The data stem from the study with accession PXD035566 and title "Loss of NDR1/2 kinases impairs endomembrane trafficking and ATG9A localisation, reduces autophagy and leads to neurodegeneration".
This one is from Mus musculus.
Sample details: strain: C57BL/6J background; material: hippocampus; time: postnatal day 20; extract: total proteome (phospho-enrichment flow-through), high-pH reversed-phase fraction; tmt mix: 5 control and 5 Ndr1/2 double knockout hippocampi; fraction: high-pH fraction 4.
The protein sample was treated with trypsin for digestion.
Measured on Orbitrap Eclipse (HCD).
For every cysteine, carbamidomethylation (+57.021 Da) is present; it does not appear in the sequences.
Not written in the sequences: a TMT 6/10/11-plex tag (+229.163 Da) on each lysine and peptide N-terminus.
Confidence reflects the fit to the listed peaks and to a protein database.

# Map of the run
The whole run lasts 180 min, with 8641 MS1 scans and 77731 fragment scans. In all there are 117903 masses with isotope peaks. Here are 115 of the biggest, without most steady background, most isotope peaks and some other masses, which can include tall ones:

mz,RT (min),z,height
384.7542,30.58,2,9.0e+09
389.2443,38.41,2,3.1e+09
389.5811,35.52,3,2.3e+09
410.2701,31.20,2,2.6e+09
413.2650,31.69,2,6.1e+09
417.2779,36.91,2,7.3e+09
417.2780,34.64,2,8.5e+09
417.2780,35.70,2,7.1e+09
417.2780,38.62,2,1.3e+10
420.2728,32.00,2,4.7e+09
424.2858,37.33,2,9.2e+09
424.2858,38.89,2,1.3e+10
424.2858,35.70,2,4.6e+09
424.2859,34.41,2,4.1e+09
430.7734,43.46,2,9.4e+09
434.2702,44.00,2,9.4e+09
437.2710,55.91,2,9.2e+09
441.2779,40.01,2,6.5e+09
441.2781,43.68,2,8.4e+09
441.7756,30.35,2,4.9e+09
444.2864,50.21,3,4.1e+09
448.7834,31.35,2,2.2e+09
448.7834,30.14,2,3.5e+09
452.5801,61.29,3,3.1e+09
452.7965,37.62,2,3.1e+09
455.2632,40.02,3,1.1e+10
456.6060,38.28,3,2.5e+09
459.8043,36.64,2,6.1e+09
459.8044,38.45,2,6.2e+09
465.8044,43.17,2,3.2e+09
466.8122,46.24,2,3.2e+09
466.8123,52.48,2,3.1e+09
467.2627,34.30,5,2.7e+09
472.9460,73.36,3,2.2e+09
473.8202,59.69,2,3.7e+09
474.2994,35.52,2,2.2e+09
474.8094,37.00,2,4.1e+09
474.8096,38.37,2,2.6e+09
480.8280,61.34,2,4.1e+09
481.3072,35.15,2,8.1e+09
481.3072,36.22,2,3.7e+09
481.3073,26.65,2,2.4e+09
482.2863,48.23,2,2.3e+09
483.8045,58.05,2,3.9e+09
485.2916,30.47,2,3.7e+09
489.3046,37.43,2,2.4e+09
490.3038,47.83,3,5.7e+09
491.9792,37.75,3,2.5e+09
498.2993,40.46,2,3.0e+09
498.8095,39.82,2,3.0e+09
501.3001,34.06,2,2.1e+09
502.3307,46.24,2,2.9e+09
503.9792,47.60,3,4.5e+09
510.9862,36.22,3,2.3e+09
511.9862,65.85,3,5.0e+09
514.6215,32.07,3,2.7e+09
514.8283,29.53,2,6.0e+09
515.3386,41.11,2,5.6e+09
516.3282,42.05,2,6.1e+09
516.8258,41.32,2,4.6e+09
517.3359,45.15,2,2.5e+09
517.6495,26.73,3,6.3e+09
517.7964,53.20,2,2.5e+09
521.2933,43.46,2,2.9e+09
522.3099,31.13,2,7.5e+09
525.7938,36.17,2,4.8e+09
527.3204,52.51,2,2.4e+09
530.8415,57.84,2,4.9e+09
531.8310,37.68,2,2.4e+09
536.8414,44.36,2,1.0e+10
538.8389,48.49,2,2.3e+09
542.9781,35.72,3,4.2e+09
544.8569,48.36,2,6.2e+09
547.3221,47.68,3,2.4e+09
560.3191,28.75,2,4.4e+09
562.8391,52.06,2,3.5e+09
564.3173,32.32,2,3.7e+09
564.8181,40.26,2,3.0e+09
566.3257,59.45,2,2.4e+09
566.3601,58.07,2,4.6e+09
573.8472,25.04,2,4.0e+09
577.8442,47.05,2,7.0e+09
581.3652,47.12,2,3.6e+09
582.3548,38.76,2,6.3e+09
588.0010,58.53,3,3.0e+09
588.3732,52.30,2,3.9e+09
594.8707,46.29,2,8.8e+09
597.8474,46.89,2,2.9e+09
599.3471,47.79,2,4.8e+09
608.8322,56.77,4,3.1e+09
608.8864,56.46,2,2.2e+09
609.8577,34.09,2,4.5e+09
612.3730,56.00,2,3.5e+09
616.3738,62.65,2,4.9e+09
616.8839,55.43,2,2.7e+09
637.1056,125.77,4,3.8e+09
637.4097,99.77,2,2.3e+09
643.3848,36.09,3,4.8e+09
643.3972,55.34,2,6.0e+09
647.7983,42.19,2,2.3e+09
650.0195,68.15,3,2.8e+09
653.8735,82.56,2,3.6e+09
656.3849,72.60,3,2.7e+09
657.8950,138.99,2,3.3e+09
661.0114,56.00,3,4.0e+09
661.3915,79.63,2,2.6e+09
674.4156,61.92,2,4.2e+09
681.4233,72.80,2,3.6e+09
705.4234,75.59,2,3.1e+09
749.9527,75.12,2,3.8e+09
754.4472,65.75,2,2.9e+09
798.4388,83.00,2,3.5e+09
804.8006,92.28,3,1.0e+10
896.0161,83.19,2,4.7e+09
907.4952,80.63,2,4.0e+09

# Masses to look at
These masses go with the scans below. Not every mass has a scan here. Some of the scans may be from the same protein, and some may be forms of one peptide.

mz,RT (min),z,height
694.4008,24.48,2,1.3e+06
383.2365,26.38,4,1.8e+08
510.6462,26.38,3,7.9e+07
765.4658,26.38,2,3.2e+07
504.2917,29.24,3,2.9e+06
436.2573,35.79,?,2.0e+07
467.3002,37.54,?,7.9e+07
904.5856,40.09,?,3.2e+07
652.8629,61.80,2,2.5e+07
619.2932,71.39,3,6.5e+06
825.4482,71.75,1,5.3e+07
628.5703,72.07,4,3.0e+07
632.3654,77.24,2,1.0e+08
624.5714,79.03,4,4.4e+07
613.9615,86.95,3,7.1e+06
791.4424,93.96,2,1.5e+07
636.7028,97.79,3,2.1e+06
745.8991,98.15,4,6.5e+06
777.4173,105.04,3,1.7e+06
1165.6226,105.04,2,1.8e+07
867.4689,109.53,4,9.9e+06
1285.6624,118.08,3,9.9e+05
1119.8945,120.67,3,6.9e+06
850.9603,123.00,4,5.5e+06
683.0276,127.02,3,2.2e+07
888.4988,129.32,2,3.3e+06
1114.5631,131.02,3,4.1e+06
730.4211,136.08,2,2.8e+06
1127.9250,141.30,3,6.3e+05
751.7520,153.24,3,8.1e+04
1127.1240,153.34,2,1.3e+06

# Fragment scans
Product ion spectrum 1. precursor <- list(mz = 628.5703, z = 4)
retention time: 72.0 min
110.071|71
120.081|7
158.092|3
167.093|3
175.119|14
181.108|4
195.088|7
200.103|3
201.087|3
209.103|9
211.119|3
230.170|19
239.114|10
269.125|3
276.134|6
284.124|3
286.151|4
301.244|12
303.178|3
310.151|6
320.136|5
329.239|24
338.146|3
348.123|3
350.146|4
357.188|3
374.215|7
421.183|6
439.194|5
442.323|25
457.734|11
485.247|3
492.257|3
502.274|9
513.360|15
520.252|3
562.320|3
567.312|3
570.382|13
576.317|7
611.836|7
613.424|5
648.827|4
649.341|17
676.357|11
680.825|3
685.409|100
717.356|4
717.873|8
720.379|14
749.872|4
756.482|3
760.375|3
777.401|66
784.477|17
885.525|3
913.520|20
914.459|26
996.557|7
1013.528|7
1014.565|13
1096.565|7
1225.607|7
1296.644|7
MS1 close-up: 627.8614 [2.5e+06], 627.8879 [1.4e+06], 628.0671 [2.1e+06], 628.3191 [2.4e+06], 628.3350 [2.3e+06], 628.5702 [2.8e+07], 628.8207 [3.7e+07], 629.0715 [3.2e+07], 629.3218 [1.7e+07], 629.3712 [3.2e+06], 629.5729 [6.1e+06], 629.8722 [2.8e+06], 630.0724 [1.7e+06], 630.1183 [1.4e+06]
Assigned peaks: b(5) at 685.409, Imm-H at 110.071, y(7) at 777.401, y(8) at 914.459, b(2) at 442.323, b(1) at 329.239, b(7) at 913.520, intact tag at 230.170, b(6) at 784.477, y(5) at 649.341, b(3) at 513.360, y(6) at 720.379, y(1) at 175.119, b(4) at 570.382, b(8) at 1014.565, a(1) at 301.244, b(11)(2+) at 676.357, y(8)(2+) at 457.734, internal TH at 239.114, internal HA at 209.103, y(4) at 502.274, b(8)-H2O at 996.557, internal HG at 195.088, b(10)(2+) at 611.836, y(3) at 374.215, y(11)-CH4SO at 1225.607, y(9) at 1013.528, Imm-F at 120.081, y(12)-CH4SO at 1296.644, b(9)(2+) at 576.317, y(10)-CH4SO at 1096.565, internal THA at 310.151, internal FQ at 276.134, internal ETHA at 439.194, internal HAE-H2O at 320.136, y(12)-CH4SO(2+) at 648.827, b(12)(2+) at 749.872, y(2)-NH3 at 286.151, internal HA-CO at 181.108, a(7) at 885.525, internal HAE at 338.146, y(7)-NH3 at 760.375, internal AEM(ox) at 348.123, internal HG-CO at 167.093, y(12)(2+) at 680.825, y(3)-NH3 at 357.188, y(4)-NH3 at 485.247, a(6) at 756.482, internal AE at 201.087, internal TH-CO at 211.119, y(1)-NH3 at 158.092, internal QA at 200.103, y(2) at 303.178, b(9)-H2O(2+) at 567.312
Sequences that fit:
1. VLAGDVETHAEM(ox)VHGAFQAQR - confident, 99%
From: Adenylyl cyclase-associated protein 2 (Cap2, Q9CYT6)

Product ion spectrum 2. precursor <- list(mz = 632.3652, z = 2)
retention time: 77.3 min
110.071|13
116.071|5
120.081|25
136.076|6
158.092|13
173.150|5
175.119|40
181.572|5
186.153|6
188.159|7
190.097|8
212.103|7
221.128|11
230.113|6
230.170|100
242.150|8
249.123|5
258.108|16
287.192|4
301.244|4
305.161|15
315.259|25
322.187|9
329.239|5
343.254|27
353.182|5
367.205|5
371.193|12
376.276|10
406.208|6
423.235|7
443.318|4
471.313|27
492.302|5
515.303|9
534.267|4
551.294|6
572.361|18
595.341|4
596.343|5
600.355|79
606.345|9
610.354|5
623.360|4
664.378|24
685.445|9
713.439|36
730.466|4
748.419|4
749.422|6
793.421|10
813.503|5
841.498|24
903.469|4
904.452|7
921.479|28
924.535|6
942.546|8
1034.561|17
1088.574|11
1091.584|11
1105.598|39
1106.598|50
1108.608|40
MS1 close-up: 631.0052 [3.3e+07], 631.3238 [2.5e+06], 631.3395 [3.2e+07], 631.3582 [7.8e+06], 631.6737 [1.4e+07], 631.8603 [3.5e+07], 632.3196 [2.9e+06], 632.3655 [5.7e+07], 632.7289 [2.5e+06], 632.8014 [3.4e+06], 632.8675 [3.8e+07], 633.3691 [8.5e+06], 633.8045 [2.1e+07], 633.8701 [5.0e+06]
Assigned peaks: intact tag at 230.170, b(3) at 600.355, y(1) at 175.119, b(4) at 713.439, y(7) at 921.479, b(1) at 343.254, b(2) at 471.313, a(1) at 315.259, Imm-F at 120.081, b(5) at 841.498, y(5) at 664.378, a(3) at 572.361, internal QE at 258.108, y(2)-NH3 at 305.161, y(1)-NH3 at 158.092, internal QEI at 371.193, internal TF-CO at 221.128, y(6) at 793.421, y(2) at 322.187, a(4) at 685.445, b(6) at 942.546, internal IQ at 242.150, internal QT-H2O at 212.103, y(3) at 423.235, y(7)-NH3 at 904.452, b(6)-H2O at 924.535, y(3)-NH3 at 406.208, internal QT at 230.113, y(4) at 551.294, a(5) at 813.503, internal TF at 249.123, internal QEI-H2O at 353.182, a(2) at 443.318, y(4)-NH3 at 534.267, y(7)-H2O at 903.469, precursor-H2O(2+) at 623.360
Sequences that fit:
1. IQEIQTFR - confident, 99%
From: Adenylyl cyclase-associated protein 2 (Cap2, Q9CYT6)

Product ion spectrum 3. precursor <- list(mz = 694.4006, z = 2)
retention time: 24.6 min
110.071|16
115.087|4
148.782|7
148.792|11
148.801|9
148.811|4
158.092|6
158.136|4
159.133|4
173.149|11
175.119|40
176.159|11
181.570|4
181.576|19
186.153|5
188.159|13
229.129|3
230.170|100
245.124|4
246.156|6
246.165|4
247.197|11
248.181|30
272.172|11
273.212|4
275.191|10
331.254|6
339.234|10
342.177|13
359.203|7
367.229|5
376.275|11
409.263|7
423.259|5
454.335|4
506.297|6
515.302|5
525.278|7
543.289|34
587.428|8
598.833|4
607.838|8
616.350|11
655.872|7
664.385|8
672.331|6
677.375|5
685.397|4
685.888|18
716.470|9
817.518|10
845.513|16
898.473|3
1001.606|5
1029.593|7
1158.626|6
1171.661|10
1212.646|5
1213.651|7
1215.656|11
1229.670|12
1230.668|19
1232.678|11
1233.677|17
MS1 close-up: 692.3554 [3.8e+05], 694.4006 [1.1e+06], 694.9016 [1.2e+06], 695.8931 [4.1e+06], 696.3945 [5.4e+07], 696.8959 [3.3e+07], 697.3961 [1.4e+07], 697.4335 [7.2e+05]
Assigned peaks: intact tag at 230.170, y(1) at 175.119, y(5) at 543.289, precursor-NH3(2+) at 685.888, b(3) at 845.513, y(3)-NH3 at 342.177, a(3) at 817.518, b(2) at 716.470, b(1) at 587.428, b(5) at 1029.593, y(5)-H2O at 525.278, y(3) at 359.203, y(6) at 672.331, b(5)-H2O(2+) at 506.297, y(1)-NH3 at 158.092, b(5)(2+) at 515.302, a(5) at 1001.606, precursor-H2O(2+) at 685.397, b(7)-NH3(2+) at 598.833, y(2)-NH3 at 245.124
Sequences that fit:
1. KEEPSPSR - probable, 95%
From: Adenylyl cyclase-associated protein 2 (Cap2, Q9CYT6)

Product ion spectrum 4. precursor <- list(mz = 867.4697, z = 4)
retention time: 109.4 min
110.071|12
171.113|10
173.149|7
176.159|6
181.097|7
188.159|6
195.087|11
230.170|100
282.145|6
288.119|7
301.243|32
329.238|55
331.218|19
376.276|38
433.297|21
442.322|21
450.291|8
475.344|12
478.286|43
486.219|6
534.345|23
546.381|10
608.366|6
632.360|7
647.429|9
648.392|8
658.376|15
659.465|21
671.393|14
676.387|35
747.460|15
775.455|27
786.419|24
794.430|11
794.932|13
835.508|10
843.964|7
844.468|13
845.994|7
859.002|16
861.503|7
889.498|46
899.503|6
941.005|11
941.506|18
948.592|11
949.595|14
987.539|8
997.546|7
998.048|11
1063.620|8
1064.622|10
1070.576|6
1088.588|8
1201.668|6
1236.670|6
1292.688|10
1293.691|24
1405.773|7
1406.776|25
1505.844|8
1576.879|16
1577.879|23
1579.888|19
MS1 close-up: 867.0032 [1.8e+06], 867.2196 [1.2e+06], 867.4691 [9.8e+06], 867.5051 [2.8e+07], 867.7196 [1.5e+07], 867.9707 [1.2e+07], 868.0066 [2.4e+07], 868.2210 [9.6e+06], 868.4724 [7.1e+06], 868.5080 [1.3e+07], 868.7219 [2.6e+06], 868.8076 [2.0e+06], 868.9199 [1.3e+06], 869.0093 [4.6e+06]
Assigned peaks: intact tag at 230.170, b(6) at 889.498, b(2) at 478.286, y(1) at 376.276, b(4) at 676.387, b(5) at 775.455, y(4) at 659.465, b(1) at 331.218, y(16)(2+) 13C at 941.506, b(4)-H2O at 658.376, a(5) at 747.460, y(13)(2+) 13C at 794.932, y(14)(2+) 13C at 844.468, Imm-H at 110.071, y(2) at 475.344, y(16)(2+) at 941.005, y(13)(2+) at 794.430, y(17)(2+) 13C at 998.048, y(3) at 546.381, a(2) at 450.291, a(4) at 648.392, y(14)(2+) at 843.964, a(6) at 861.503, internal TGE at 288.119, y(17)(2+) at 997.546, internal PTTGE at 486.219, b(8)-NH3 at 1070.576, y(9)(2+) at 608.366
Sequences that fit:
1. TFPTVNPTTGEVIGHVAEGDRADVDLAVK - confident, 99%
From: Aldehyde dehydrogenase X, mitochondrial (Aldh1b1, Q9CZS1)

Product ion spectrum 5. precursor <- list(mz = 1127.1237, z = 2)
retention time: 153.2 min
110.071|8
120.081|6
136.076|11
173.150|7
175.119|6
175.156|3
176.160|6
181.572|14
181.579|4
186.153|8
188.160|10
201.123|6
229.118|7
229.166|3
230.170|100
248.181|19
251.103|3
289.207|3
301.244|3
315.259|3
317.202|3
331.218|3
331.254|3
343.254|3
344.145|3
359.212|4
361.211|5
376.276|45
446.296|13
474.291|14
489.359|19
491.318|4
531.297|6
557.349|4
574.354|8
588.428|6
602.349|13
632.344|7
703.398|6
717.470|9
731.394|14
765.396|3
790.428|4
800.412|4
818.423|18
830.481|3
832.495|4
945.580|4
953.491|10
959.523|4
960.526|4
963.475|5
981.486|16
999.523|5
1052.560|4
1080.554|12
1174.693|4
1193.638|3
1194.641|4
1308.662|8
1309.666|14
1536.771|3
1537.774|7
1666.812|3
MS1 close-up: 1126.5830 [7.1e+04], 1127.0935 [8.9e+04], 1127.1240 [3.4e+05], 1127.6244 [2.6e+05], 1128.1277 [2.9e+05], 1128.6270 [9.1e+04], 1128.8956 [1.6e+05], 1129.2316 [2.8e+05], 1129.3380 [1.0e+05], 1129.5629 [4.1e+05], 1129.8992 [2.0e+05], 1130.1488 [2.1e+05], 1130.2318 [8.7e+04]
Assigned peaks: intact tag at 230.170, y(1) at 376.276, y(2) at 489.359, b(5) at 818.423, b(6) at 981.486, b(2) at 474.291, b(4) at 731.394, b(3) at 602.349, a(2) at 446.296, b(7) at 1080.554, Imm-Y at 136.076, a(6) at 953.491, y(4) at 717.470, a(3) at 574.354, b(9) at 1308.662, internal LD at 229.118, a(4) at 703.398, y(3) at 588.428, Imm-F at 120.081, internal LD-CO at 201.123, b(6)-H2O at 963.475, y(6) at 945.580, a(5) at 790.428, b(8) 13C at 1194.641, a(7) at 1052.560, b(5)-H2O at 800.412, y(5) at 832.495, internal DLD at 344.145, b(11) at 1536.771, b(8) at 1193.638, internal SY at 251.103
Sequences that fit:
1. PFQESYVLDLDEVIK - confident, 99%
From: Aldehyde dehydrogenase X, mitochondrial (Aldh1b1, Q9CZS1)

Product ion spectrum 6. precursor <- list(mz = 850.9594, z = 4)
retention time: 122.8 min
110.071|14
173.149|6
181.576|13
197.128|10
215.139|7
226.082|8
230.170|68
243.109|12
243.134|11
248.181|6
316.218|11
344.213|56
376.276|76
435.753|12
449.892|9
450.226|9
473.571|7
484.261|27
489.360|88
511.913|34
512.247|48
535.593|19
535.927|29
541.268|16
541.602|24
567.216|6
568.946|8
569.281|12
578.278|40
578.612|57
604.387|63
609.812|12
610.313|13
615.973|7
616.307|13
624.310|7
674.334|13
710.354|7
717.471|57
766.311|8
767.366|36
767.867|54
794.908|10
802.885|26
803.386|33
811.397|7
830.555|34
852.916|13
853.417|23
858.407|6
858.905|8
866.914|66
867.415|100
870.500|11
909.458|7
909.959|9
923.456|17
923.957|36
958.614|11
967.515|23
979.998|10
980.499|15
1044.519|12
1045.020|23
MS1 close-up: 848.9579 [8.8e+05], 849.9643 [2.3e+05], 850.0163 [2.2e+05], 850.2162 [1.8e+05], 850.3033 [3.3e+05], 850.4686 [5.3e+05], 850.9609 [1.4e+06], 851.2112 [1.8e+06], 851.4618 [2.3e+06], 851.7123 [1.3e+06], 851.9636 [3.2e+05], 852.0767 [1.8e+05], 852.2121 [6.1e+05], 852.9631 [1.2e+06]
Assigned peaks: b(15)(2+) 13C at 867.415, y(2) at 489.360, y(1) at 376.276, intact tag at 230.170, b(15)(2+) at 866.914, y(3) at 604.387, b(15)(3+) 13C at 578.612, y(4) at 717.471, b(1) at 344.213, b(13)(2+) 13C at 767.867, b(13)(3+) 13C at 512.247, b(15)(3+) at 578.278, b(13)(2+) at 767.366, b(16)(2+) 13C at 923.957, b(13)(3+) at 511.913, y(5) at 830.555, b(14)(2+) 13C at 803.386, b(14)(3+) 13C at 535.927, b(7)(2+) at 484.261, b(14)(2+) at 802.885, b(7) at 967.515, b(18)(2+) 13C at 1045.020, b(14)(3+) at 535.593, b(16)(2+) at 923.456, b(17)(2+) 13C at 980.499, Imm-H at 110.071, b(16)(3+) 13C at 616.307, b(10)(2+) 13C at 610.313, b(11)(2+) at 674.334, b(18)(2+) at 1044.519, internal NQ at 243.109, b(10)(2+) at 609.812, a(1) at 316.218, y(6) at 958.614, internal LE at 243.134, b(17)(2+) at 979.998, b(11)(3+) 13C at 450.226, b(11)(3+) at 449.892, b(15)-NH3(2+) 13C at 858.905, b(16)(3+) at 615.973, internal PPSARN(deam) at 624.310, b(12)(3+) at 473.571, internal LE-CO at 215.139, b(15)-NH3(2+) at 858.407
Sequences that fit:
1. NPPSARN(deam)GGHEADAQILELNQQLLDLK - probable, 95%
From: Microtubule-associated protein RP/EB family member 3 (Mapre3, Q6PER3)

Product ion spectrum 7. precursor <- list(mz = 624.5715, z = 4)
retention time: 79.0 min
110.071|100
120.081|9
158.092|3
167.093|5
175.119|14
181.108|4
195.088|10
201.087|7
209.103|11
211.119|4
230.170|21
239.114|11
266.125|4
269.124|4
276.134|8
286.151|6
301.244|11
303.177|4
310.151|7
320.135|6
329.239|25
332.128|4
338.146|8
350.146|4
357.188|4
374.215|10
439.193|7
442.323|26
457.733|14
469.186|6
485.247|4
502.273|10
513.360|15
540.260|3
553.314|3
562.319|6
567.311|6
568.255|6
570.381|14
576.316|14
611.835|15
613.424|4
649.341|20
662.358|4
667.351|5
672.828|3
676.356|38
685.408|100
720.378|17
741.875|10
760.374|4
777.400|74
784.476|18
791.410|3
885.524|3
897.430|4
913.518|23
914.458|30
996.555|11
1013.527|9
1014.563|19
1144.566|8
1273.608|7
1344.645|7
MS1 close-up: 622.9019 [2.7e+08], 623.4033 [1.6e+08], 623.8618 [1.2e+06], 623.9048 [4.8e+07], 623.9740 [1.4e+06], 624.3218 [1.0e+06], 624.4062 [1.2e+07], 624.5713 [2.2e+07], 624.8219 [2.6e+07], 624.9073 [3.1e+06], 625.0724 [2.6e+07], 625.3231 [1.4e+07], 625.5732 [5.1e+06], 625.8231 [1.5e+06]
Against scan 1, the neutral mass is about 16.00 Da lighter. Recurring here: that scan's y(3), y(4), y(5), y(6), y(7), y(8), y(8)(2+) and y(9). Shifted by that mass, divided by the ion's charge: scan 1's b(12)(2+) to 741.875, y(12)(2+) to 672.828.
Assigned peaks: b(5) at 685.408, Imm-H at 110.071, y(7) at 777.400, b(11)(2+) at 676.356, y(8) at 914.458, b(2) at 442.323, b(1) at 329.239, b(7) at 913.518, intact tag at 230.170, y(5) at 649.341, b(8) at 1014.563, b(6) at 784.476, y(6) at 720.378, b(3) at 513.360, b(10)(2+) at 611.835, y(1) at 175.119, y(8)(2+) at 457.733, b(9)(2+) at 576.316, b(4) at 570.381, a(1) at 301.244, internal TH at 239.114, b(8)-H2O at 996.555, internal HA at 209.103, y(4) at 502.273, b(12)(2+) at 741.875, internal HG at 195.088, y(3) at 374.215, Imm-F at 120.081, y(9) at 1013.527, internal FQ at 276.134, y(10) at 1144.566, internal HAE at 338.146, internal AE at 201.087, y(11) at 1273.608, y(12) at 1344.645, internal ETHA at 439.193, internal THA at 310.151, internal HAE-H2O at 320.135, internal HAEM at 469.186, y(2)-NH3 at 286.151, b(9)-H2O(2+) at 567.311, b(11)-H2O(2+) at 667.351, internal HG-CO at 167.093, internal AEM at 332.128, y(4)-NH3 at 485.247, internal HA-CO at 181.108, y(3)-NH3 at 357.188, y(7)-NH3 at 760.374, internal HGA at 266.125, internal TH-CO at 211.119, y(8)-NH3 at 897.430, y(2) at 303.177, a(7) at 885.524, y(12)(2+) at 672.828, b(13)(2+) at 791.410, y(1)-NH3 at 158.092
Sequences that fit:
1. VLAGDVETHAEMVHGAFQAQR - confident, 99%
From: Adenylyl cyclase-associated protein 2 (Cap2, Q9CYT6)

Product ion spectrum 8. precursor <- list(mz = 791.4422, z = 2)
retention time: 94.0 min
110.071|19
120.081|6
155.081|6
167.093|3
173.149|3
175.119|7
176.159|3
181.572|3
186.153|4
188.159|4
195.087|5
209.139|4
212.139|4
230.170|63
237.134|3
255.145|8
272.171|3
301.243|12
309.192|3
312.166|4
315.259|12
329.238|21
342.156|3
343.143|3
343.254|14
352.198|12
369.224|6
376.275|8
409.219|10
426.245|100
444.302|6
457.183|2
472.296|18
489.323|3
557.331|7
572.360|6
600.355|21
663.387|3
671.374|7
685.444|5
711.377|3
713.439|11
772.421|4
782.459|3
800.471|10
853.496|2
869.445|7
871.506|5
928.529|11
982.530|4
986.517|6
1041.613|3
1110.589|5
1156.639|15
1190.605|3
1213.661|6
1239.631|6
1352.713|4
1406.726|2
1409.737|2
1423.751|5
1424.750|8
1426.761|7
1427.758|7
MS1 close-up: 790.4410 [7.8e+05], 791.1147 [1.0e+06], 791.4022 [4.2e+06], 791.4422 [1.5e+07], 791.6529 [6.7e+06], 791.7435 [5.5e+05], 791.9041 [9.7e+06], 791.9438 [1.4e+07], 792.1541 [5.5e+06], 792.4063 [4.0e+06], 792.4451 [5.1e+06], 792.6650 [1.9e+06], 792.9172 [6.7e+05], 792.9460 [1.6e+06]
Assigned peaks: y(4) at 426.245, intact tag at 230.170, b(3) at 600.355, b(2) at 472.296, b(9) at 1156.639, b(1) at 343.254, y(3)-NH3 at 352.198, a(1) at 315.259, b(7) at 928.529, b(4) at 713.439, b(5) at 800.471, y(4)-NH3 at 409.219, y(2)-NH3 at 255.145, y(1) at 175.119, y(9) at 869.445, y(12) at 1239.631, a(2) at 444.302, internal GP at 155.081, y(3) at 369.224, a(3) at 572.360, b(10) at 1213.661, b(6) at 871.506, a(4) at 685.444, y(11) at 1110.589, y(10) at 982.530, y(2) at 272.171, b(5)-H2O at 782.459, b(8) at 1041.613, y(7) at 711.377, b(6)-H2O at 853.496
Sequences that fit:
1. LEQLSAGLDGPPR - confident, 99%
From: Adenylyl cyclase-associated protein 2 (Cap2, Q9CYT6)

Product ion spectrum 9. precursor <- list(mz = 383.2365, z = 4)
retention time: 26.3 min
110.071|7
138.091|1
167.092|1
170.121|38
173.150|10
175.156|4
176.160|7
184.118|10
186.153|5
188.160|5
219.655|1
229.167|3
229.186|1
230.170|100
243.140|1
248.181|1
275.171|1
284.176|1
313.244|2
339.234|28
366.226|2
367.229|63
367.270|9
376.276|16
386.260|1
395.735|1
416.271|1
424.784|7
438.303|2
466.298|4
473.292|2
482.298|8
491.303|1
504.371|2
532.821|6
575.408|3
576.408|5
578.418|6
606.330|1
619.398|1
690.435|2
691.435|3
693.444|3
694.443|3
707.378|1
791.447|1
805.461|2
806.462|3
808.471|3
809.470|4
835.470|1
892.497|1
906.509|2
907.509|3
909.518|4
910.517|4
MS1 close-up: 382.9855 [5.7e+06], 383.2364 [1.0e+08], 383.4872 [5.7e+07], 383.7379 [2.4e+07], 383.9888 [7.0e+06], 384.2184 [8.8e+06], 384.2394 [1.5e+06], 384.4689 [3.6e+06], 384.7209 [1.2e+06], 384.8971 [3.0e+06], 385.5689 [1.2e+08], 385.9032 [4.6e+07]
Assigned peaks: intact tag at 230.170, b(1) at 367.229, a(1) at 339.234, y(1) at 376.276, b(1)(2+) at 184.118, y(2)(2+) at 367.270, y(4)(2+) at 482.298, y(3)(2+) at 424.784, Imm-H at 110.071, y(5)(2+) at 532.821, b(2) at 466.298, a(2) at 438.303, y(4)-H2O(2+) at 473.292, b(3)(2+) at 284.176, b(3)-H2O(2+) at 275.171, y(3)-NH3(2+) at 416.271
Sequences that fit:
1. HVTDDKK - confident, 99%
From: Adenylyl cyclase-associated protein 2 (Cap2, Q9CYT6)

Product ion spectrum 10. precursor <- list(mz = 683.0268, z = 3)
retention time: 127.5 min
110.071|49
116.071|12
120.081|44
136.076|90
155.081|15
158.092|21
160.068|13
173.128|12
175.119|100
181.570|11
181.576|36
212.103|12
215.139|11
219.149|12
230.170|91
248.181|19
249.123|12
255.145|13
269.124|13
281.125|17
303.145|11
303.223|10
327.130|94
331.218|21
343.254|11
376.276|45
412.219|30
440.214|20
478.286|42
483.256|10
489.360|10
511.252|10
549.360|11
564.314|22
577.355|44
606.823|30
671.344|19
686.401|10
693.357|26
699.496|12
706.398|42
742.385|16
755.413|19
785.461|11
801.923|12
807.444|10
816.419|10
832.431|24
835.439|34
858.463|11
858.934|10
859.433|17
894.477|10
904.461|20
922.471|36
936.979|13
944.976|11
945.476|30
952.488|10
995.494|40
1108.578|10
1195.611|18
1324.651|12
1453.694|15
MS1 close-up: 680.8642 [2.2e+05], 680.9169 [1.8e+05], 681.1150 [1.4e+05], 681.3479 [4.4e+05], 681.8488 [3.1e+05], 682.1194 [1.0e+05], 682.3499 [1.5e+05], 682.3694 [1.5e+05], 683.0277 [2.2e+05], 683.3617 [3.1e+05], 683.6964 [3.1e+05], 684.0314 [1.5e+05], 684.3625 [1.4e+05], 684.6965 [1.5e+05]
Assigned peaks: y(1) at 175.119, intact tag at 230.170, Imm-Y at 136.076, Imm-F at 120.081, b(3) at 577.355, b(4) at 706.398, b(2) at 478.286, y(7)-NH3 at 995.494, b(6) at 922.471, b(5) at 835.439, y(9)(2+) at 606.823, y(5) at 693.357, y(6)-NH3 at 832.431, y(4) at 564.314, y(1)-NH3 at 158.092, b(1) at 331.218, b(6)-H2O at 904.461, y(10)(2+) at 671.344, y(9)-NH3 at 1195.611, y(13)(2+) 13C at 859.433, b(10)(2+) at 742.385, y(11)-NH3 at 1453.694, b(13)(2+) at 936.979, y(10)-NH3 at 1324.651, a(3) at 549.360, a(1) at 303.223, a(5) at 807.444, y(8)-NH3 at 1108.578, a(6) at 894.477, y(13)(2+) at 858.934
Sequences that fit:
1. TFVEESIYREFLER - confident, 99%
From: Aldehyde dehydrogenase X, mitochondrial (Aldh1b1, Q9CZS1)

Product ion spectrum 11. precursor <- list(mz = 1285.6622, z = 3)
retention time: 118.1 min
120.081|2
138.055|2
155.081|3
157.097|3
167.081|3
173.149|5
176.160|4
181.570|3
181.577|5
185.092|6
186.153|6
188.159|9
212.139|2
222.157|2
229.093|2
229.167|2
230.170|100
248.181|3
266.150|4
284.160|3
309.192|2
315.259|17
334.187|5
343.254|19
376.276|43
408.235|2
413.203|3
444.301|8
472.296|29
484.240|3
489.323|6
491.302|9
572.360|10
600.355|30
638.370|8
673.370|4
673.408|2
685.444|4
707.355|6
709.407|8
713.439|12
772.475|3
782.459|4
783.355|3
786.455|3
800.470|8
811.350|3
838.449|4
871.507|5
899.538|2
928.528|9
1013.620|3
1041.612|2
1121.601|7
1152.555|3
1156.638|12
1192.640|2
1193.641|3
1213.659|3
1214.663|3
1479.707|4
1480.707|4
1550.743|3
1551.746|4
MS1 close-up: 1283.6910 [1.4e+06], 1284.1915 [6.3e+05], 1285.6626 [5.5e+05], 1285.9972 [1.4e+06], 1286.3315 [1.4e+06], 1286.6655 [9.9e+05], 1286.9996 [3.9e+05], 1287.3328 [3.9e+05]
Relative to scan 8, the neutral mass is about 2273.09 Da heavier. Recurring here: that scan's b(3), b(4), b(5), b(6), b(7), b(8), b(9) and b(10).
Assigned peaks: intact tag at 230.170, y(1) at 376.276, b(3) at 600.355, b(2) at 472.296, b(1) at 343.254, a(1) at 315.259, b(9) at 1156.638, b(4) at 713.439, a(3) at 572.360, b(7) at 928.528, y(2) at 491.302, a(2) at 444.301, b(5) at 800.470, y(3) at 638.370, y(4) at 709.407, y(8) at 1121.601, internal PS at 185.092, b(6) at 871.507, a(4) at 685.444, internal PSV-H2O at 266.150, b(5)-H2O at 782.459, y(5) at 838.449, internal PS-H2O at 167.081, b(10) 13C at 1214.663, internal PSVE at 413.203, internal PSV at 284.160, internal PSVEA at 484.240, internal GP at 155.081, b(10) at 1213.659, a(8) at 1013.620, internal GV at 157.097, a(5) at 772.475, y(9) 13C at 1193.641, internal NGG at 229.093, internal GPPR at 408.235, y(9) at 1192.640, Imm-F at 120.081, b(8) at 1041.612
Sequences that fit:
1. LEQLSAGLDGPPRGCGEVNGVNGGVAPSVEAFDK - confident, 99%
From: Adenylyl cyclase-associated protein 2 (Cap2, Q9CYT6)

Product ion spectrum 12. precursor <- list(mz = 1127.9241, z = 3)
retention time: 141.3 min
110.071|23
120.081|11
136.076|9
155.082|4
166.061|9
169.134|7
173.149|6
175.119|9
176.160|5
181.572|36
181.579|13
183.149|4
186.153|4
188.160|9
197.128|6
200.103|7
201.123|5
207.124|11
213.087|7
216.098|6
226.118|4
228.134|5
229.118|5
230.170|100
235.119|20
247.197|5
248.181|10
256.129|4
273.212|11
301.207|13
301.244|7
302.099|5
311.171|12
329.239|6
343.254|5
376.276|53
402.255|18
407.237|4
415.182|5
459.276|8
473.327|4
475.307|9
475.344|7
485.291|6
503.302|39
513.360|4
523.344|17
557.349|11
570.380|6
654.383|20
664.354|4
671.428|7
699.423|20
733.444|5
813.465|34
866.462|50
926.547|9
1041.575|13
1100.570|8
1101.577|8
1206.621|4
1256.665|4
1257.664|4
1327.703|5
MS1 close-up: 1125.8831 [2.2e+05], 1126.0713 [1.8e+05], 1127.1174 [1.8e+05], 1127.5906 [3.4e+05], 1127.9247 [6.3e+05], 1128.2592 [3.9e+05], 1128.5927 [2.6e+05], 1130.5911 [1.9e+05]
Assigned peaks: intact tag at 230.170, y(1) at 376.276, y(5) at 866.462, b(3) at 503.302, b(6) at 813.465, Imm-H at 110.071, b(5) at 699.423, internal PH at 235.119, y(3) at 654.383, b(2) at 402.255, y(2) at 523.344, b(8) at 1041.575, b(1) at 301.207, internal PVN at 311.171, internal PH-CO at 207.124, a(1) at 273.212, Imm-F at 120.081, a(3) at 475.307, b(7) at 926.547, y(7) 13C at 1101.577, y(7) at 1100.570, a(5) at 671.428, internal PD at 213.087, internal QA at 200.103, internal PV-CO at 169.134, internal PV at 197.128, internal SQ at 216.098, b(3)-H2O at 485.291, internal ID-CO at 201.123, internal NI at 228.134, internal ID at 229.118, internal ADD at 302.099, internal LADD at 415.182, b(11) at 1327.703, b(10) 13C at 1257.664, b(10) at 1256.665
Sequences that fit:
1. ATTPVNIDSQAQLADDILNAPHPDMFK selected as M+1 - confident, 99%
From: Regulator of G-protein signaling 12 (Rgs12, Q8CGE9)

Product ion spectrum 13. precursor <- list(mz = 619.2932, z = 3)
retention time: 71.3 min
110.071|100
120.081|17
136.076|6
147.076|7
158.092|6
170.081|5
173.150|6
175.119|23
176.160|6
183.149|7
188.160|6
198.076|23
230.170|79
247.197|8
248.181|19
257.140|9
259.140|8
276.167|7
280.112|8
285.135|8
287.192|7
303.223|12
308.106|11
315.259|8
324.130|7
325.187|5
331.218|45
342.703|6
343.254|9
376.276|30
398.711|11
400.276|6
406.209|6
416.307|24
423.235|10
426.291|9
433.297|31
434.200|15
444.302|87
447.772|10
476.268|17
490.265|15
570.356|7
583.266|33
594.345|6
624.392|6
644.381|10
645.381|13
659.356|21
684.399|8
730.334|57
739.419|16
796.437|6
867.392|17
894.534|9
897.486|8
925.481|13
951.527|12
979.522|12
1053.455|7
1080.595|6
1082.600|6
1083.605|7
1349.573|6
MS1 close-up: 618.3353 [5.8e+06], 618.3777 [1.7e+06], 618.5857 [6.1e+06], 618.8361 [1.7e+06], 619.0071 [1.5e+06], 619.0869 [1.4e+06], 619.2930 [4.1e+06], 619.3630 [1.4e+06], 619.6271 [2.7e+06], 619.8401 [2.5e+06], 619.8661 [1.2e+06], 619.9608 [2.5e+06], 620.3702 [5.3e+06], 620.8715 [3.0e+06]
Assigned peaks: Imm-H at 110.071, b(2) at 444.302, intact tag at 230.170, y(5) at 730.334, b(1) at 331.218, y(4) at 583.266, a(2) at 416.307, y(1) at 175.119, y(6) at 867.392, Imm-F at 120.081, b(5)-CH4SO at 739.419, y(6)(2+) at 434.200, b(7)-CH4SO at 925.481, a(1) at 303.223, internal FC at 308.106, y(3) at 423.235, internal HF-CO at 257.140, b(2)-H2O at 426.291, internal HF at 285.135, internal FC-CO at 280.112, y(2)-NH3 at 259.140, internal GEH at 324.130, y(2) at 276.167, y(8) at 1053.455, y(1)-NH3 at 158.092, b(6)-CH4SO at 796.437, y(3)-NH3 at 406.209, b(4)-CH4SO at 624.392
Sequences that fit:
1. TIPM(ox)DGEHFCFTR - confident, 99%
From: Aldehyde dehydrogenase X, mitochondrial (Aldh1b1, Q9CZS1)

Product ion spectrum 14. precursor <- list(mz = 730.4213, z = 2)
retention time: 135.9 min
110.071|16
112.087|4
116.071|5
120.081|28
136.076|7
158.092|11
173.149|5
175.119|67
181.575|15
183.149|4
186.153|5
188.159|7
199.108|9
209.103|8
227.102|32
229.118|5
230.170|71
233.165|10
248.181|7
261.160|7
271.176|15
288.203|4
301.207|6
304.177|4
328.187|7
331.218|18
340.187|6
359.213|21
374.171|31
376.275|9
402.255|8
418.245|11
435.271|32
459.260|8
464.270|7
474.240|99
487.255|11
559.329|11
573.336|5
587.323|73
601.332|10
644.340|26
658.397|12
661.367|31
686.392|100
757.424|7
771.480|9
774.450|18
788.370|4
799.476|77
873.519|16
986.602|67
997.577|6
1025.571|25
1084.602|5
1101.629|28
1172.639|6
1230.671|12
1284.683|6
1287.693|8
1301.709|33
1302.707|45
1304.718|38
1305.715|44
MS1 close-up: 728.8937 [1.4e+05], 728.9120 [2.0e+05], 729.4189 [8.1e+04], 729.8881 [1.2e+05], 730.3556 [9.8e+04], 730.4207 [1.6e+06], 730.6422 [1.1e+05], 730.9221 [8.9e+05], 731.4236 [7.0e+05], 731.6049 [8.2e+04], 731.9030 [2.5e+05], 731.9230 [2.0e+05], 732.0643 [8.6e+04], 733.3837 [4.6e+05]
Assigned peaks: b(4) at 686.392, b(2) at 474.240, b(5) at 799.476, b(3) at 587.323, intact tag at 230.170, y(8) at 986.602, y(1) at 175.119, y(3) at 435.271, internal PE at 227.102, internal PEF at 374.171, y(5) at 661.367, Imm-F at 120.081, y(9) at 1101.629, y(5)-NH3 at 644.340, b(7) at 1025.571, b(1) at 359.213, a(1) at 331.218, y(6) at 774.450, y(7) at 873.519, y(2)-NH3 at 271.176, a(4) at 658.397, a(3) at 559.329, y(3)-NH3 at 418.245, y(1)-NH3 at 158.092, internal LPEF at 487.255, internal FL-CO at 233.165, internal PE-CO at 199.108, a(5) at 771.480, y(6)-NH3 at 757.424, internal FL at 261.160, internal DLV at 328.187, a(7) at 997.577, b(8) at 1172.639, internal LPE at 340.187, internal DL at 229.118, y(9)-NH3 at 1084.602, y(2) at 288.203, Imm-R-NH3 at 112.087
Sequences that fit:
1. EDLVLPEFLR - confident, 99%
From: Regulator of G-protein signaling 12 (Rgs12, Q8CGE9)

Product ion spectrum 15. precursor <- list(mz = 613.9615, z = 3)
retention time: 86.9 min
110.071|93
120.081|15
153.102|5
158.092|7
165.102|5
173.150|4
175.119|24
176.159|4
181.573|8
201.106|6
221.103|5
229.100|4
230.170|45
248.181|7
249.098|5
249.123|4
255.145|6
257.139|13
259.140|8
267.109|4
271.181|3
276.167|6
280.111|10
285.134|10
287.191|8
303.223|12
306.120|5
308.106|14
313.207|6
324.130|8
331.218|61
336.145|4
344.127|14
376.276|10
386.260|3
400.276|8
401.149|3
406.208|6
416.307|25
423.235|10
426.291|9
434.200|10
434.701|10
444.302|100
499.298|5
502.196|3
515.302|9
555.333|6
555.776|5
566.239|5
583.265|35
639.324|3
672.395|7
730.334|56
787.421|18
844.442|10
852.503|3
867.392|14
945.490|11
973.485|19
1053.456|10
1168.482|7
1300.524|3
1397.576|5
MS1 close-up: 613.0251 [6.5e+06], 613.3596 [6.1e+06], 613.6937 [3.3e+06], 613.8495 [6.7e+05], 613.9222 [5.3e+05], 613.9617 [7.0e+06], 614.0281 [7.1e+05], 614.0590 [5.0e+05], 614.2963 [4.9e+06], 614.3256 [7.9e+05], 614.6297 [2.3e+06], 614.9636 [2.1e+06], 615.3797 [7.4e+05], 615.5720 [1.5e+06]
Compared with scan 13, this peptide measures about 16.00 Da lighter. Recurring here: scan 13's y(1), y(2), y(3), y(4), y(5), y(6), y(6)(2+) and y(8).
Assigned peaks: b(2) at 444.302, Imm-H at 110.071, b(1) at 331.218, y(5) at 730.334, intact tag at 230.170, y(4) at 583.265, a(2) at 416.307, y(1) at 175.119, b(7) at 973.485, b(5) at 787.421, Imm-F at 120.081, internal PMD at 344.127, internal FC at 308.106, y(6) at 867.392, internal HF-CO at 257.139, a(1) at 303.223, a(7) at 945.490, internal HF at 285.134, y(6)(2+) 13C at 434.701, b(6) at 844.442, y(6)(2+) at 434.200, y(8) at 1053.456, internal FC-CO at 280.111, y(3) at 423.235, b(2)-H2O at 426.291, internal GEH at 324.130, y(2)-NH3 at 259.140, b(4) at 672.395, y(9) at 1168.482, y(1)-NH3 at 158.092, y(3)-NH3 at 406.208, y(2) at 276.167, internal PM-CO at 201.106, y(4)-NH3 at 566.239, internal EH-H2O at 249.098, internal GEH-H2O at 306.120, b(8)(2+) at 555.776, internal EH at 267.109, internal PM at 229.100, internal FT at 249.123, internal PMDG at 401.149
Sequences that fit:
1. TIPMDGEHFCFTR - confident, 99%
From: Aldehyde dehydrogenase X, mitochondrial (Aldh1b1, Q9CZS1)

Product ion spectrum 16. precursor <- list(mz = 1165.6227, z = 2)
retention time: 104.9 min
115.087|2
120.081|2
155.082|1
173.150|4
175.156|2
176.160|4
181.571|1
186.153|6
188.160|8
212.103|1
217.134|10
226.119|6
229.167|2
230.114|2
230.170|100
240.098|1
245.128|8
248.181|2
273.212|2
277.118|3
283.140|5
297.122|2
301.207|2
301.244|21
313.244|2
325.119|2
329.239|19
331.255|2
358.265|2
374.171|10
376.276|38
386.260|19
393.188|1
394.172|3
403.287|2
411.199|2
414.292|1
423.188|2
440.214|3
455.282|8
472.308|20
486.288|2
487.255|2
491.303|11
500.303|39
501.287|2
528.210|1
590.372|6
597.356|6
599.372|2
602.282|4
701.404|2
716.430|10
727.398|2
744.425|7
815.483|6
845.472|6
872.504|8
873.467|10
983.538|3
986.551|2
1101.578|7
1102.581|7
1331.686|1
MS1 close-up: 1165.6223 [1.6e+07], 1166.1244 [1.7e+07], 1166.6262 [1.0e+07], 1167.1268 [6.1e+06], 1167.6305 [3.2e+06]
Assigned peaks: intact tag at 230.170, b(3) at 500.303, y(1) at 376.276, a(1) at 301.244, a(3) at 472.308, b(2) at 386.260, b(1) at 329.239, y(2) at 491.303, internal PFE at 374.171, internal PF-CO at 217.134, a(5) at 716.430, b(6) at 873.467, internal PF at 245.128, y(6) at 872.504, b(8) 13C at 1102.581, b(5) at 744.425, b(8) at 1101.578, y(5) at 815.483, internal PQ at 226.119, a(6) at 845.472, y(3) at 590.372, b(4) at 597.356, internal QGP at 283.140, internal PFELD at 602.282, internal PQVD at 440.214, internal FE at 277.118, y(7)-NH3 at 983.538, b(7) at 986.551, internal PFEL at 487.255, b(5)-NH3 at 727.398, a(2) at 358.265, internal TQ at 230.114, Imm-F at 120.081, y(4)-NH3 at 701.404, internal QQGP at 411.199, internal GP at 155.082, internal NP at 212.103
Sequences that fit:
1. VGNPFELDTQQGPQVDK - confident, 99%
From: Aldehyde dehydrogenase X, mitochondrial (Aldh1b1, Q9CZS1)

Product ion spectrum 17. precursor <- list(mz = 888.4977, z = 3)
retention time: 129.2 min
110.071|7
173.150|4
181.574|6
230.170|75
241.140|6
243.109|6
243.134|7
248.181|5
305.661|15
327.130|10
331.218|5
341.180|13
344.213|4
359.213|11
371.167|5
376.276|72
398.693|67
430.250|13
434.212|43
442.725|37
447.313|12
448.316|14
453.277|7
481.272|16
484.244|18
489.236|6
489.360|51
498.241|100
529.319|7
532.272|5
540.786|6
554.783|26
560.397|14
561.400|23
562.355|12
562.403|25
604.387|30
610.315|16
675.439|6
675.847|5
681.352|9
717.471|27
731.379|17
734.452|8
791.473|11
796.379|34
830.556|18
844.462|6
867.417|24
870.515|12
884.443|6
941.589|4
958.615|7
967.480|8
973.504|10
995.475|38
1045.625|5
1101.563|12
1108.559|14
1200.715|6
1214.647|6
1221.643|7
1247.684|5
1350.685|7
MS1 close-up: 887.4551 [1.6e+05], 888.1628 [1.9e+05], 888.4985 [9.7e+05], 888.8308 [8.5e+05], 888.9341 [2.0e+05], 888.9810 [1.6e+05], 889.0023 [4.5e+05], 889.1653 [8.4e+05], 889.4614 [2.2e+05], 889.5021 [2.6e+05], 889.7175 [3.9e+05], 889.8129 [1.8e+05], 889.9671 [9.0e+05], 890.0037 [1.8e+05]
Relative to scan 6, this peptide measures about 737.34 Da lighter. Shared peaks include that scan's y(1), y(2), y(3), y(4), y(5) and y(6). Shifted by that mass, divided by the ion's charge: scan 6's b(10)(2+) to 241.140 (b(3)(2+) here), b(11)(2+) to 305.661 (b(4)(2+) here), b(13)(2+) to 398.693 (b(6)(2+) here), b(14)(2+) to 434.212 (b(7)(2+) here), b(15)(2+) to 498.241 (b(8)(2+) here).
Assigned peaks: b(8)(2+) at 498.241, intact tag at 230.170, y(1) at 376.276, b(6)(2+) at 398.693, y(2) at 489.360, b(7)(2+) at 434.212, b(8) at 995.475, b(6) at 796.379, y(3) at 604.387, y(4) at 717.471, b(9)(2+) at 554.783, b(7) at 867.417, y(5) at 830.556, b(3) at 481.272, b(4) at 610.315, b(4)(2+) at 305.661, b(9) at 1108.559, b(5)(2+) at 341.180, b(5) at 681.352, a(8) at 967.480, Imm-H at 110.071, a(3) at 453.277, internal LE at 243.134, b(10) at 1221.643, y(6) at 958.615, b(11) at 1350.685, b(8)-H2O(2+) at 489.236, y(8) at 1200.715, internal NQ at 243.109, b(3)(2+) at 241.140, b(11)(2+) at 675.847, internal NQQ at 371.167, y(6)-NH3 at 941.589, b(2) at 344.213
Sequences that fit:
1. GGHEADAQILELNQQLLDLK - confident, 99%
From: Microtubule-associated protein RP/EB family member 3 (Mapre3, Q6PER3)

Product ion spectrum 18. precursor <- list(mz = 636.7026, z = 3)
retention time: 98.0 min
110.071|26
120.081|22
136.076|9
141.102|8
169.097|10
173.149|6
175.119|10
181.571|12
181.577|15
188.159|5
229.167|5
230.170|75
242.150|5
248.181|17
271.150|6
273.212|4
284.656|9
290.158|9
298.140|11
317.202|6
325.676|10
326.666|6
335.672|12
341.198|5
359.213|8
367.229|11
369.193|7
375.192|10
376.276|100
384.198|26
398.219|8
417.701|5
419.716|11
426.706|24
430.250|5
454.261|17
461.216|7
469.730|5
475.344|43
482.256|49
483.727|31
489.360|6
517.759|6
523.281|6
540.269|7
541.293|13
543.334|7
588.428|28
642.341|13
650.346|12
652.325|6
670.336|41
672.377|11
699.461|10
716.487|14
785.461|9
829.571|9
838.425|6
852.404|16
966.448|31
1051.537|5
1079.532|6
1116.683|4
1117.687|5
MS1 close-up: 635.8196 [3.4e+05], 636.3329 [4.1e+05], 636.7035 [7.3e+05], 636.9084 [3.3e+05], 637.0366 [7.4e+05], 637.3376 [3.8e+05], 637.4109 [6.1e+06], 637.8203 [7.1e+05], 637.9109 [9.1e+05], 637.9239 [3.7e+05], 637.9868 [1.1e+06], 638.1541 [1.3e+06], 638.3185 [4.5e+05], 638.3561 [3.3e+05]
Assigned peaks: y(1) at 376.276, intact tag at 230.170, b(2) at 482.256, y(2) at 475.344, b(7)(2+) at 483.727, b(7) at 966.448, y(3) at 588.428, Imm-H at 110.071, b(6)(2+) at 426.706, a(2) at 454.261, b(6) at 852.404, y(4) at 716.487, b(4) at 650.346, b(1) at 367.229, b(4)(2+) at 325.676, internal PA at 169.097, y(4)-NH3 at 699.461, y(5) at 829.571, b(3)(2+) at 290.158, internal PA-CO at 141.102, b(8)(2+) at 540.269, b(5)(2+) at 369.193, b(10)-NH3(2+) at 652.325, b(8) at 1079.532, internal LQ at 242.150, b(6)-H2O(2+) at 417.701, a(8) at 1051.537
Sequences that fit:
1. HDPASDNILQLVK - confident, 99%
From: Serine/threonine-protein kinase D1 (Prkd1, Q62101)

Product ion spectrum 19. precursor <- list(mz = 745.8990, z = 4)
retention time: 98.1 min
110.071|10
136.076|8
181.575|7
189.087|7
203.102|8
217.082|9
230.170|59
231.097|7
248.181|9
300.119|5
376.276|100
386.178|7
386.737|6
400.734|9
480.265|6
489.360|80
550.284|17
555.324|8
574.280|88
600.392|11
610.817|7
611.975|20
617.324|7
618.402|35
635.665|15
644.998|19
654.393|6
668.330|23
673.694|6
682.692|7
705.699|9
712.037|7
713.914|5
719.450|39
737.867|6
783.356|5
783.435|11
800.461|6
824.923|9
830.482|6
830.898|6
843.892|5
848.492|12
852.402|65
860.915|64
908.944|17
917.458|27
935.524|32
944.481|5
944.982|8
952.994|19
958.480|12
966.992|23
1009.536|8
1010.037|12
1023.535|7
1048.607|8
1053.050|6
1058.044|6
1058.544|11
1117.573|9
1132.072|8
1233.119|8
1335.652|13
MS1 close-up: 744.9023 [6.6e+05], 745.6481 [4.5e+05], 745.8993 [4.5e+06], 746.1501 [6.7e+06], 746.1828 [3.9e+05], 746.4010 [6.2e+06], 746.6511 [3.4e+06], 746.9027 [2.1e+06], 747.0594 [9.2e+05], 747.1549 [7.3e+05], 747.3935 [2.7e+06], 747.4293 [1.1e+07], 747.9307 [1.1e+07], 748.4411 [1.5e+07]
Assigned peaks: y(1) at 376.276, b(11)(3+) at 574.280, y(2) at 489.360, b(11)-NH3(2+) at 852.402, b(11)(2+) at 860.915, intact tag at 230.170, y(4) at 719.450, y(3) at 618.402, y(6) at 935.524, b(12)(2+) at 917.458, b(8)(2+) at 668.330, b(13)(2+) at 966.992, b(12)(3+) at 611.975, b(13)(3+) at 644.998, b(12)-NH3(2+) at 908.944, b(8) at 1335.652, y(5) at 848.492, y(15)(2+) 13C at 1010.037, b(13)-NH3(2+) at 958.480, y(3)-H2O at 600.392, b(4)-NH3 at 783.435, b(15)-NH3(2+) at 1058.544, internal SE at 217.082, b(4)(2+) at 400.734, Imm-Y at 136.076, internal ET-CO at 203.102, y(7) at 1048.607, b(2)-NH3 at 555.324, y(15)(2+) at 1009.536, internal DRN at 386.178, b(14)(3+) at 682.692, internal SE-CO at 189.087, b(7)(2+) at 610.817, b(14)(2+) at 1023.535, internal ET at 231.097, b(9)-NH3(2+) at 737.867, b(15)-H2O(2+) at 1058.044, b(4) at 800.461, b(3)-NH3 at 654.393, y(5)-H2O at 830.482
Sequences that fit:
1. WRVEYQEDRNDLVISETELK - confident, 99%
From: Adenylyl cyclase-associated protein 2 (Cap2, Q9CYT6)

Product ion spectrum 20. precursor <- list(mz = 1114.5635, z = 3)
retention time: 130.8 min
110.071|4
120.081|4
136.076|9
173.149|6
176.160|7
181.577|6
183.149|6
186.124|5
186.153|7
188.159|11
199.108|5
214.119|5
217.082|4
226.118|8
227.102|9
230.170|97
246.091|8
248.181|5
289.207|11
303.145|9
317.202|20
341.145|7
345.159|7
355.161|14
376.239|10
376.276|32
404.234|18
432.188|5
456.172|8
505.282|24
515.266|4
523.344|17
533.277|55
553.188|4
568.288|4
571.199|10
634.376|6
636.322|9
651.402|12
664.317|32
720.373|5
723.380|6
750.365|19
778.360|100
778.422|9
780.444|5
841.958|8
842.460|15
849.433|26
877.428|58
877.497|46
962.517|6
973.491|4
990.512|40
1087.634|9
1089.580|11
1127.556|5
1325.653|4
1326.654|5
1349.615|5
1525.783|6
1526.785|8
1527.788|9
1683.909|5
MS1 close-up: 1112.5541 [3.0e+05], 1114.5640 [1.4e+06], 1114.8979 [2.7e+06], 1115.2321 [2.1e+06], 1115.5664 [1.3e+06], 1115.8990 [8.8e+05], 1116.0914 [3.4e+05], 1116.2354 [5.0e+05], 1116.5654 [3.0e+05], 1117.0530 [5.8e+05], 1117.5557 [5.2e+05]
Assigned peaks: b(5) at 778.360, intact tag at 230.170, b(6) at 877.428, b(3) at 533.277, y(5) at 877.497, b(7) at 990.512, b(4) at 664.317, y(1) at 376.276, a(6) at 849.433, a(3) at 505.282, b(1) at 317.202, a(5) at 750.365, b(2) at 404.234, y(2) at 523.344, y(11)(2+) 13C at 842.460, internal PEQ at 355.161, y(3) at 651.402, a(1) at 289.207, b(8) at 1089.580, internal PQDDD at 571.199, a(2) at 376.239, Imm-Y at 136.076, internal PE at 227.102, a(4) at 636.322, y(7) at 1087.634, internal MN at 246.091, y(11)(2+) at 841.958, internal PQ at 226.118, internal PQDD at 456.172, internal PQD at 341.145, internal MNV at 345.159, y(3)-NH3 at 634.376, a(7) at 962.517, internal NV at 214.119, internal NV-CO at 186.124, y(4) at 780.444, internal PE-CO at 199.108, b(7)-NH3 at 973.491, internal SE at 217.082, Imm-F at 120.081, b(3)-H2O at 515.266
Sequences that fit:
1. SSEMNVLVPQDDDYREFPIPEQFK - confident, 99%
From: Adenylyl cyclase-associated protein 2 (Cap2, Q9CYT6)

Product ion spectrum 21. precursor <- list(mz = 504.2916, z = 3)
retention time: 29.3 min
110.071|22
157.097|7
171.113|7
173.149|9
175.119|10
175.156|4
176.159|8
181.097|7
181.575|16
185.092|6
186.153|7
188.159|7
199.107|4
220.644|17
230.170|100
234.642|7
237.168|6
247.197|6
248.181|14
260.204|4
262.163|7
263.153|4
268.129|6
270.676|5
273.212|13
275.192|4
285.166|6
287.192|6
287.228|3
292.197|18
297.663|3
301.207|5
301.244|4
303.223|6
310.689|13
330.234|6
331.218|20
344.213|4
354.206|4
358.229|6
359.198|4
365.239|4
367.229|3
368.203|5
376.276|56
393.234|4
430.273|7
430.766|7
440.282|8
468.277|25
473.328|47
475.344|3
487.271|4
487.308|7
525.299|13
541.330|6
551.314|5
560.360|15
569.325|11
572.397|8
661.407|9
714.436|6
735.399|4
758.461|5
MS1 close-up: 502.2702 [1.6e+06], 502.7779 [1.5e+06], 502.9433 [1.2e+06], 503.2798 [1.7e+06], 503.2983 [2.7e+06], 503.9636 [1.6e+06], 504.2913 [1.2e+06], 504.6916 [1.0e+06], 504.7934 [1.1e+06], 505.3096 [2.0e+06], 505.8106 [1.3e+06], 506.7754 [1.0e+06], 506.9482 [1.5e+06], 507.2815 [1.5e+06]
Assigned peaks: intact tag at 230.170, y(1) at 376.276, y(2) at 473.328, b(2) at 468.277, Imm-H at 110.071, b(1) at 331.218, y(3) at 560.360, b(3) at 569.325, y(4) at 661.407, a(2) at 440.282, b(2)(2+) at 234.642, a(1) at 303.223, a(3) at 541.330, y(2)(2+) at 237.168, b(3)(2+) at 285.166, y(5) at 758.461, b(3)-H2O at 551.314, b(5)-H2O(2+) at 368.203, b(5)-H2O at 735.399
Sequences that fit:
1. THTPSPTSPK - confident, 99%
From: Adenylyl cyclase-associated protein 2 (Cap2, Q9CYT6)

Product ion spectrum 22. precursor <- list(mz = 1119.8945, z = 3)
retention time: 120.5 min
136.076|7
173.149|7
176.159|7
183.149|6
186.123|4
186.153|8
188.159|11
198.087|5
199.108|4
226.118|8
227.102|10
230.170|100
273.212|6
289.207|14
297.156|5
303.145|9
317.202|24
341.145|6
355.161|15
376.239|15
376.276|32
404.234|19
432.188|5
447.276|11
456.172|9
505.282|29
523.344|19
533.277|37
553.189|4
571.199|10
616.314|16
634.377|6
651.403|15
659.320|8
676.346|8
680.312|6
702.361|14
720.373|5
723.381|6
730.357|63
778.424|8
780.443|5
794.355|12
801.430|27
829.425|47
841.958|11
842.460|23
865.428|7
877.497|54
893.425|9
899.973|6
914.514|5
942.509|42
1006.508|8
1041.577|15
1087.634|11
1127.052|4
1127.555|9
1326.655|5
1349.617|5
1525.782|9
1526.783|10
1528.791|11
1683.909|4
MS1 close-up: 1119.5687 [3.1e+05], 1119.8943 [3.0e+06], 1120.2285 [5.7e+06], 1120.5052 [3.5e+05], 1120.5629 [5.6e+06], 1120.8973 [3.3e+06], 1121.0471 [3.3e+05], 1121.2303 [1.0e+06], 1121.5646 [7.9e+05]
Compared with scan 20, this peptide measures about 15.99 Da heavier. The peaks in common include that scan's b(3), y(1), y(2), y(3), y(4), y(5), y(7) and y(11)(2+). Shifted by that mass: that scan's b(4) to 680.312, b(5) to 794.355, b(6) to 893.425, b(7) to 1006.508.
Assigned peaks: intact tag at 230.170, b(5)-CH4SO at 730.357, y(5) at 877.497, b(6)-CH4SO at 829.425, b(7)-CH4SO at 942.509, b(3) at 533.277, y(1) at 376.276, a(3) at 505.282, b(1) at 317.202, y(11)(2+) 13C at 842.460, y(2) at 523.344, b(2) at 404.234, b(4)-CH4SO at 616.314, b(8)-CH4SO at 1041.577, y(3) at 651.403, a(2) at 376.239, internal PEQ at 355.161, a(1) at 289.207, b(5) at 794.355, y(11)(2+) at 841.958, y(7) at 1087.634, internal PQDDD at 571.199, b(6) at 893.425, internal PQDD at 456.172, y(16)(2+) 13C at 1127.555, b(7) at 1006.508, Imm-Y at 136.076, a(6) at 865.428, internal PQD at 341.145, y(3)-NH3 at 634.377, b(4) at 680.312, y(4) at 780.443, y(16)(2+) at 1127.052
Sequences that fit:
1. SSEM(ox)NVLVPQDDDYREFPIPEQFK - confident, 99%
From: Adenylyl cyclase-associated protein 2 (Cap2, Q9CYT6)

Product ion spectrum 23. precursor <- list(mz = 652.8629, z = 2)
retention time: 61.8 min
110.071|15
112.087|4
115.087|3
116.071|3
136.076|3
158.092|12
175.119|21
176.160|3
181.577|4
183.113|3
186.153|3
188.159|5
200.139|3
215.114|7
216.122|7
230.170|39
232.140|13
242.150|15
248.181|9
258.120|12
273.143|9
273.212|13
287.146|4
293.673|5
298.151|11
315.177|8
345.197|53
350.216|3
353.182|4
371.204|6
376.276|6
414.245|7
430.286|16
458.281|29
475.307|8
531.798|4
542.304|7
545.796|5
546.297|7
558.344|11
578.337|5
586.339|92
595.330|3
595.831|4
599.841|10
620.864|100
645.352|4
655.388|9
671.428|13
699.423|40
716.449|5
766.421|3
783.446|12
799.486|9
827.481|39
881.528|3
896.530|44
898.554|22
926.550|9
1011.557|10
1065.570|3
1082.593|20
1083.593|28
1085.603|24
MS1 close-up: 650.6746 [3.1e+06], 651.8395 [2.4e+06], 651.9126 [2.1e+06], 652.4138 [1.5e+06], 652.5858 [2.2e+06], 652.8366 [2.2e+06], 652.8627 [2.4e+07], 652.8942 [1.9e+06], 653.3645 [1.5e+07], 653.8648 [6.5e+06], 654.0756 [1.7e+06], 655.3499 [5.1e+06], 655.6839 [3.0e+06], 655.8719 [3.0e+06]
Assigned peaks: precursor-CH4SO(2+) at 620.864, b(3) at 586.339, b(1) at 345.197, y(8)-CH4SO at 896.530, b(4) at 699.423, b(5) at 827.481, intact tag at 230.170, b(2) at 458.281, a(6) at 898.554, y(1) at 175.119, a(2) at 430.286, a(4) at 671.428, y(2) at 232.140, y(1)-NH3 at 158.092, y(7)-CH4SO at 783.446, a(3) at 558.344, y(6)-CH4SO at 655.388, a(5) at 799.486, b(6) at 926.550, y(3)-CH4SO at 315.177, y(5)-CH4SO at 542.304, y(4)-CH4SO at 414.245, y(2)-NH3 at 215.114, Imm-R-NH3 at 112.087
Sequences that fit:
1. DIQIQVM(ox)GR - confident, 99%
From: Adenylyl cyclase-associated protein 2 (Cap2, Q9CYT6)

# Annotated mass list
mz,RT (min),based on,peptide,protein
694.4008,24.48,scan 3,KEEPSPSR,Cap2
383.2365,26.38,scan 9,HVTDDKK,Cap2
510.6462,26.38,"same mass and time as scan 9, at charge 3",HVTDDKK,Cap2
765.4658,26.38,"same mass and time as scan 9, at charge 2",HVTDDKK,Cap2
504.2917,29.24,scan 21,THTPSPTSPK,Cap2
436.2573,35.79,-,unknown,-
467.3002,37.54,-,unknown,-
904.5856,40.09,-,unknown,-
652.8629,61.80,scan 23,DIQIQVM(ox)GR,Cap2
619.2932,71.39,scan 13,TIPM(ox)DGEHFCFTR,Aldh1b1
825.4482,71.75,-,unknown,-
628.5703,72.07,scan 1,VLAGDVETHAEM(ox)VHGAFQAQR,Cap2
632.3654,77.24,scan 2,IQEIQTFR,Cap2
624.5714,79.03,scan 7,VLAGDVETHAEMVHGAFQAQR,Cap2
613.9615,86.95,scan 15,TIPMDGEHFCFTR,Aldh1b1
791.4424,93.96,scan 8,LEQLSAGLDGPPR,Cap2
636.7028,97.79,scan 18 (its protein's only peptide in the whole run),HDPASDNILQLVK,Prkd1 (rests on one peptide)
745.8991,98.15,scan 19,WRVEYQEDRNDLVISETELK,Cap2
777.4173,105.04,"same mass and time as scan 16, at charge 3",VGNPFELDTQQGPQVDK,Aldh1b1
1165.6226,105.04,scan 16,VGNPFELDTQQGPQVDK,Aldh1b1
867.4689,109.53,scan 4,TFPTVNPTTGEVIGHVAEGDRADVDLAVK,Aldh1b1
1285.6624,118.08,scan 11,LEQLSAGLDGPPRGCGEVNGVNGGVAPSVEAFDK,Cap2
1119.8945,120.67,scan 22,SSEM(ox)NVLVPQDDDYREFPIPEQFK,Cap2
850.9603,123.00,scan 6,NPPSARN(deam)GGHEADAQILELNQQLLDLK,Mapre3
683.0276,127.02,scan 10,TFVEESIYREFLER,Aldh1b1
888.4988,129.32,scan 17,GGHEADAQILELNQQLLDLK,Mapre3
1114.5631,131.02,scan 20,SSEMNVLVPQDDDYREFPIPEQFK,Cap2
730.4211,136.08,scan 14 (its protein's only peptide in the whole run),EDLVLPEFLR,Rgs12 (rests on one peptide)
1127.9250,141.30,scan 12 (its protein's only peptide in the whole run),ATTPVNIDSQAQLADDILNAPHPDMFK selected as M+1,Rgs12 (rests on one peptide)
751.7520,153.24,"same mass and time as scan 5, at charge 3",PFQESYVLDLDEVIK,Aldh1b1
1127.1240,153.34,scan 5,PFQESYVLDLDEVIK,Aldh1b1

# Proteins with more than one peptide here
- Scans 1, 2, 3, 7, 8, 9, 11, 19, 20, 21, 22 and 23: 10 peptides of Adenylyl cyclase-associated protein 2 (Cap2, Q9CYT6). These scans cover residues 18-51, 66-86, 114-121, 253-260, 279-285, 304-313, 331-350, 398-406 and 436-459 of its 476 residues.
- Scans 4, 5, 10, 13, 15 and 16: 5 peptides of Aldehyde dehydrogenase X, mitochondrial (Aldh1b1, Q9CZS1). These scans cover residues 55-83, 132-146, 162-174, 327-340 and 350-366 of its 519 residues.
- Scans 6 and 17: 2 peptides of Microtubule-associated protein RP/EB family member 3 (Mapre3, Q6PER3). These scans cover residues 187-213 of its 281 residues.
- Scans 12 and 14: 2 peptides of Regulator of G-protein signaling 12 (Rgs12, Q8CGE9). These scans cover residues 778-804 and 1212-1221 of its 1381 residues.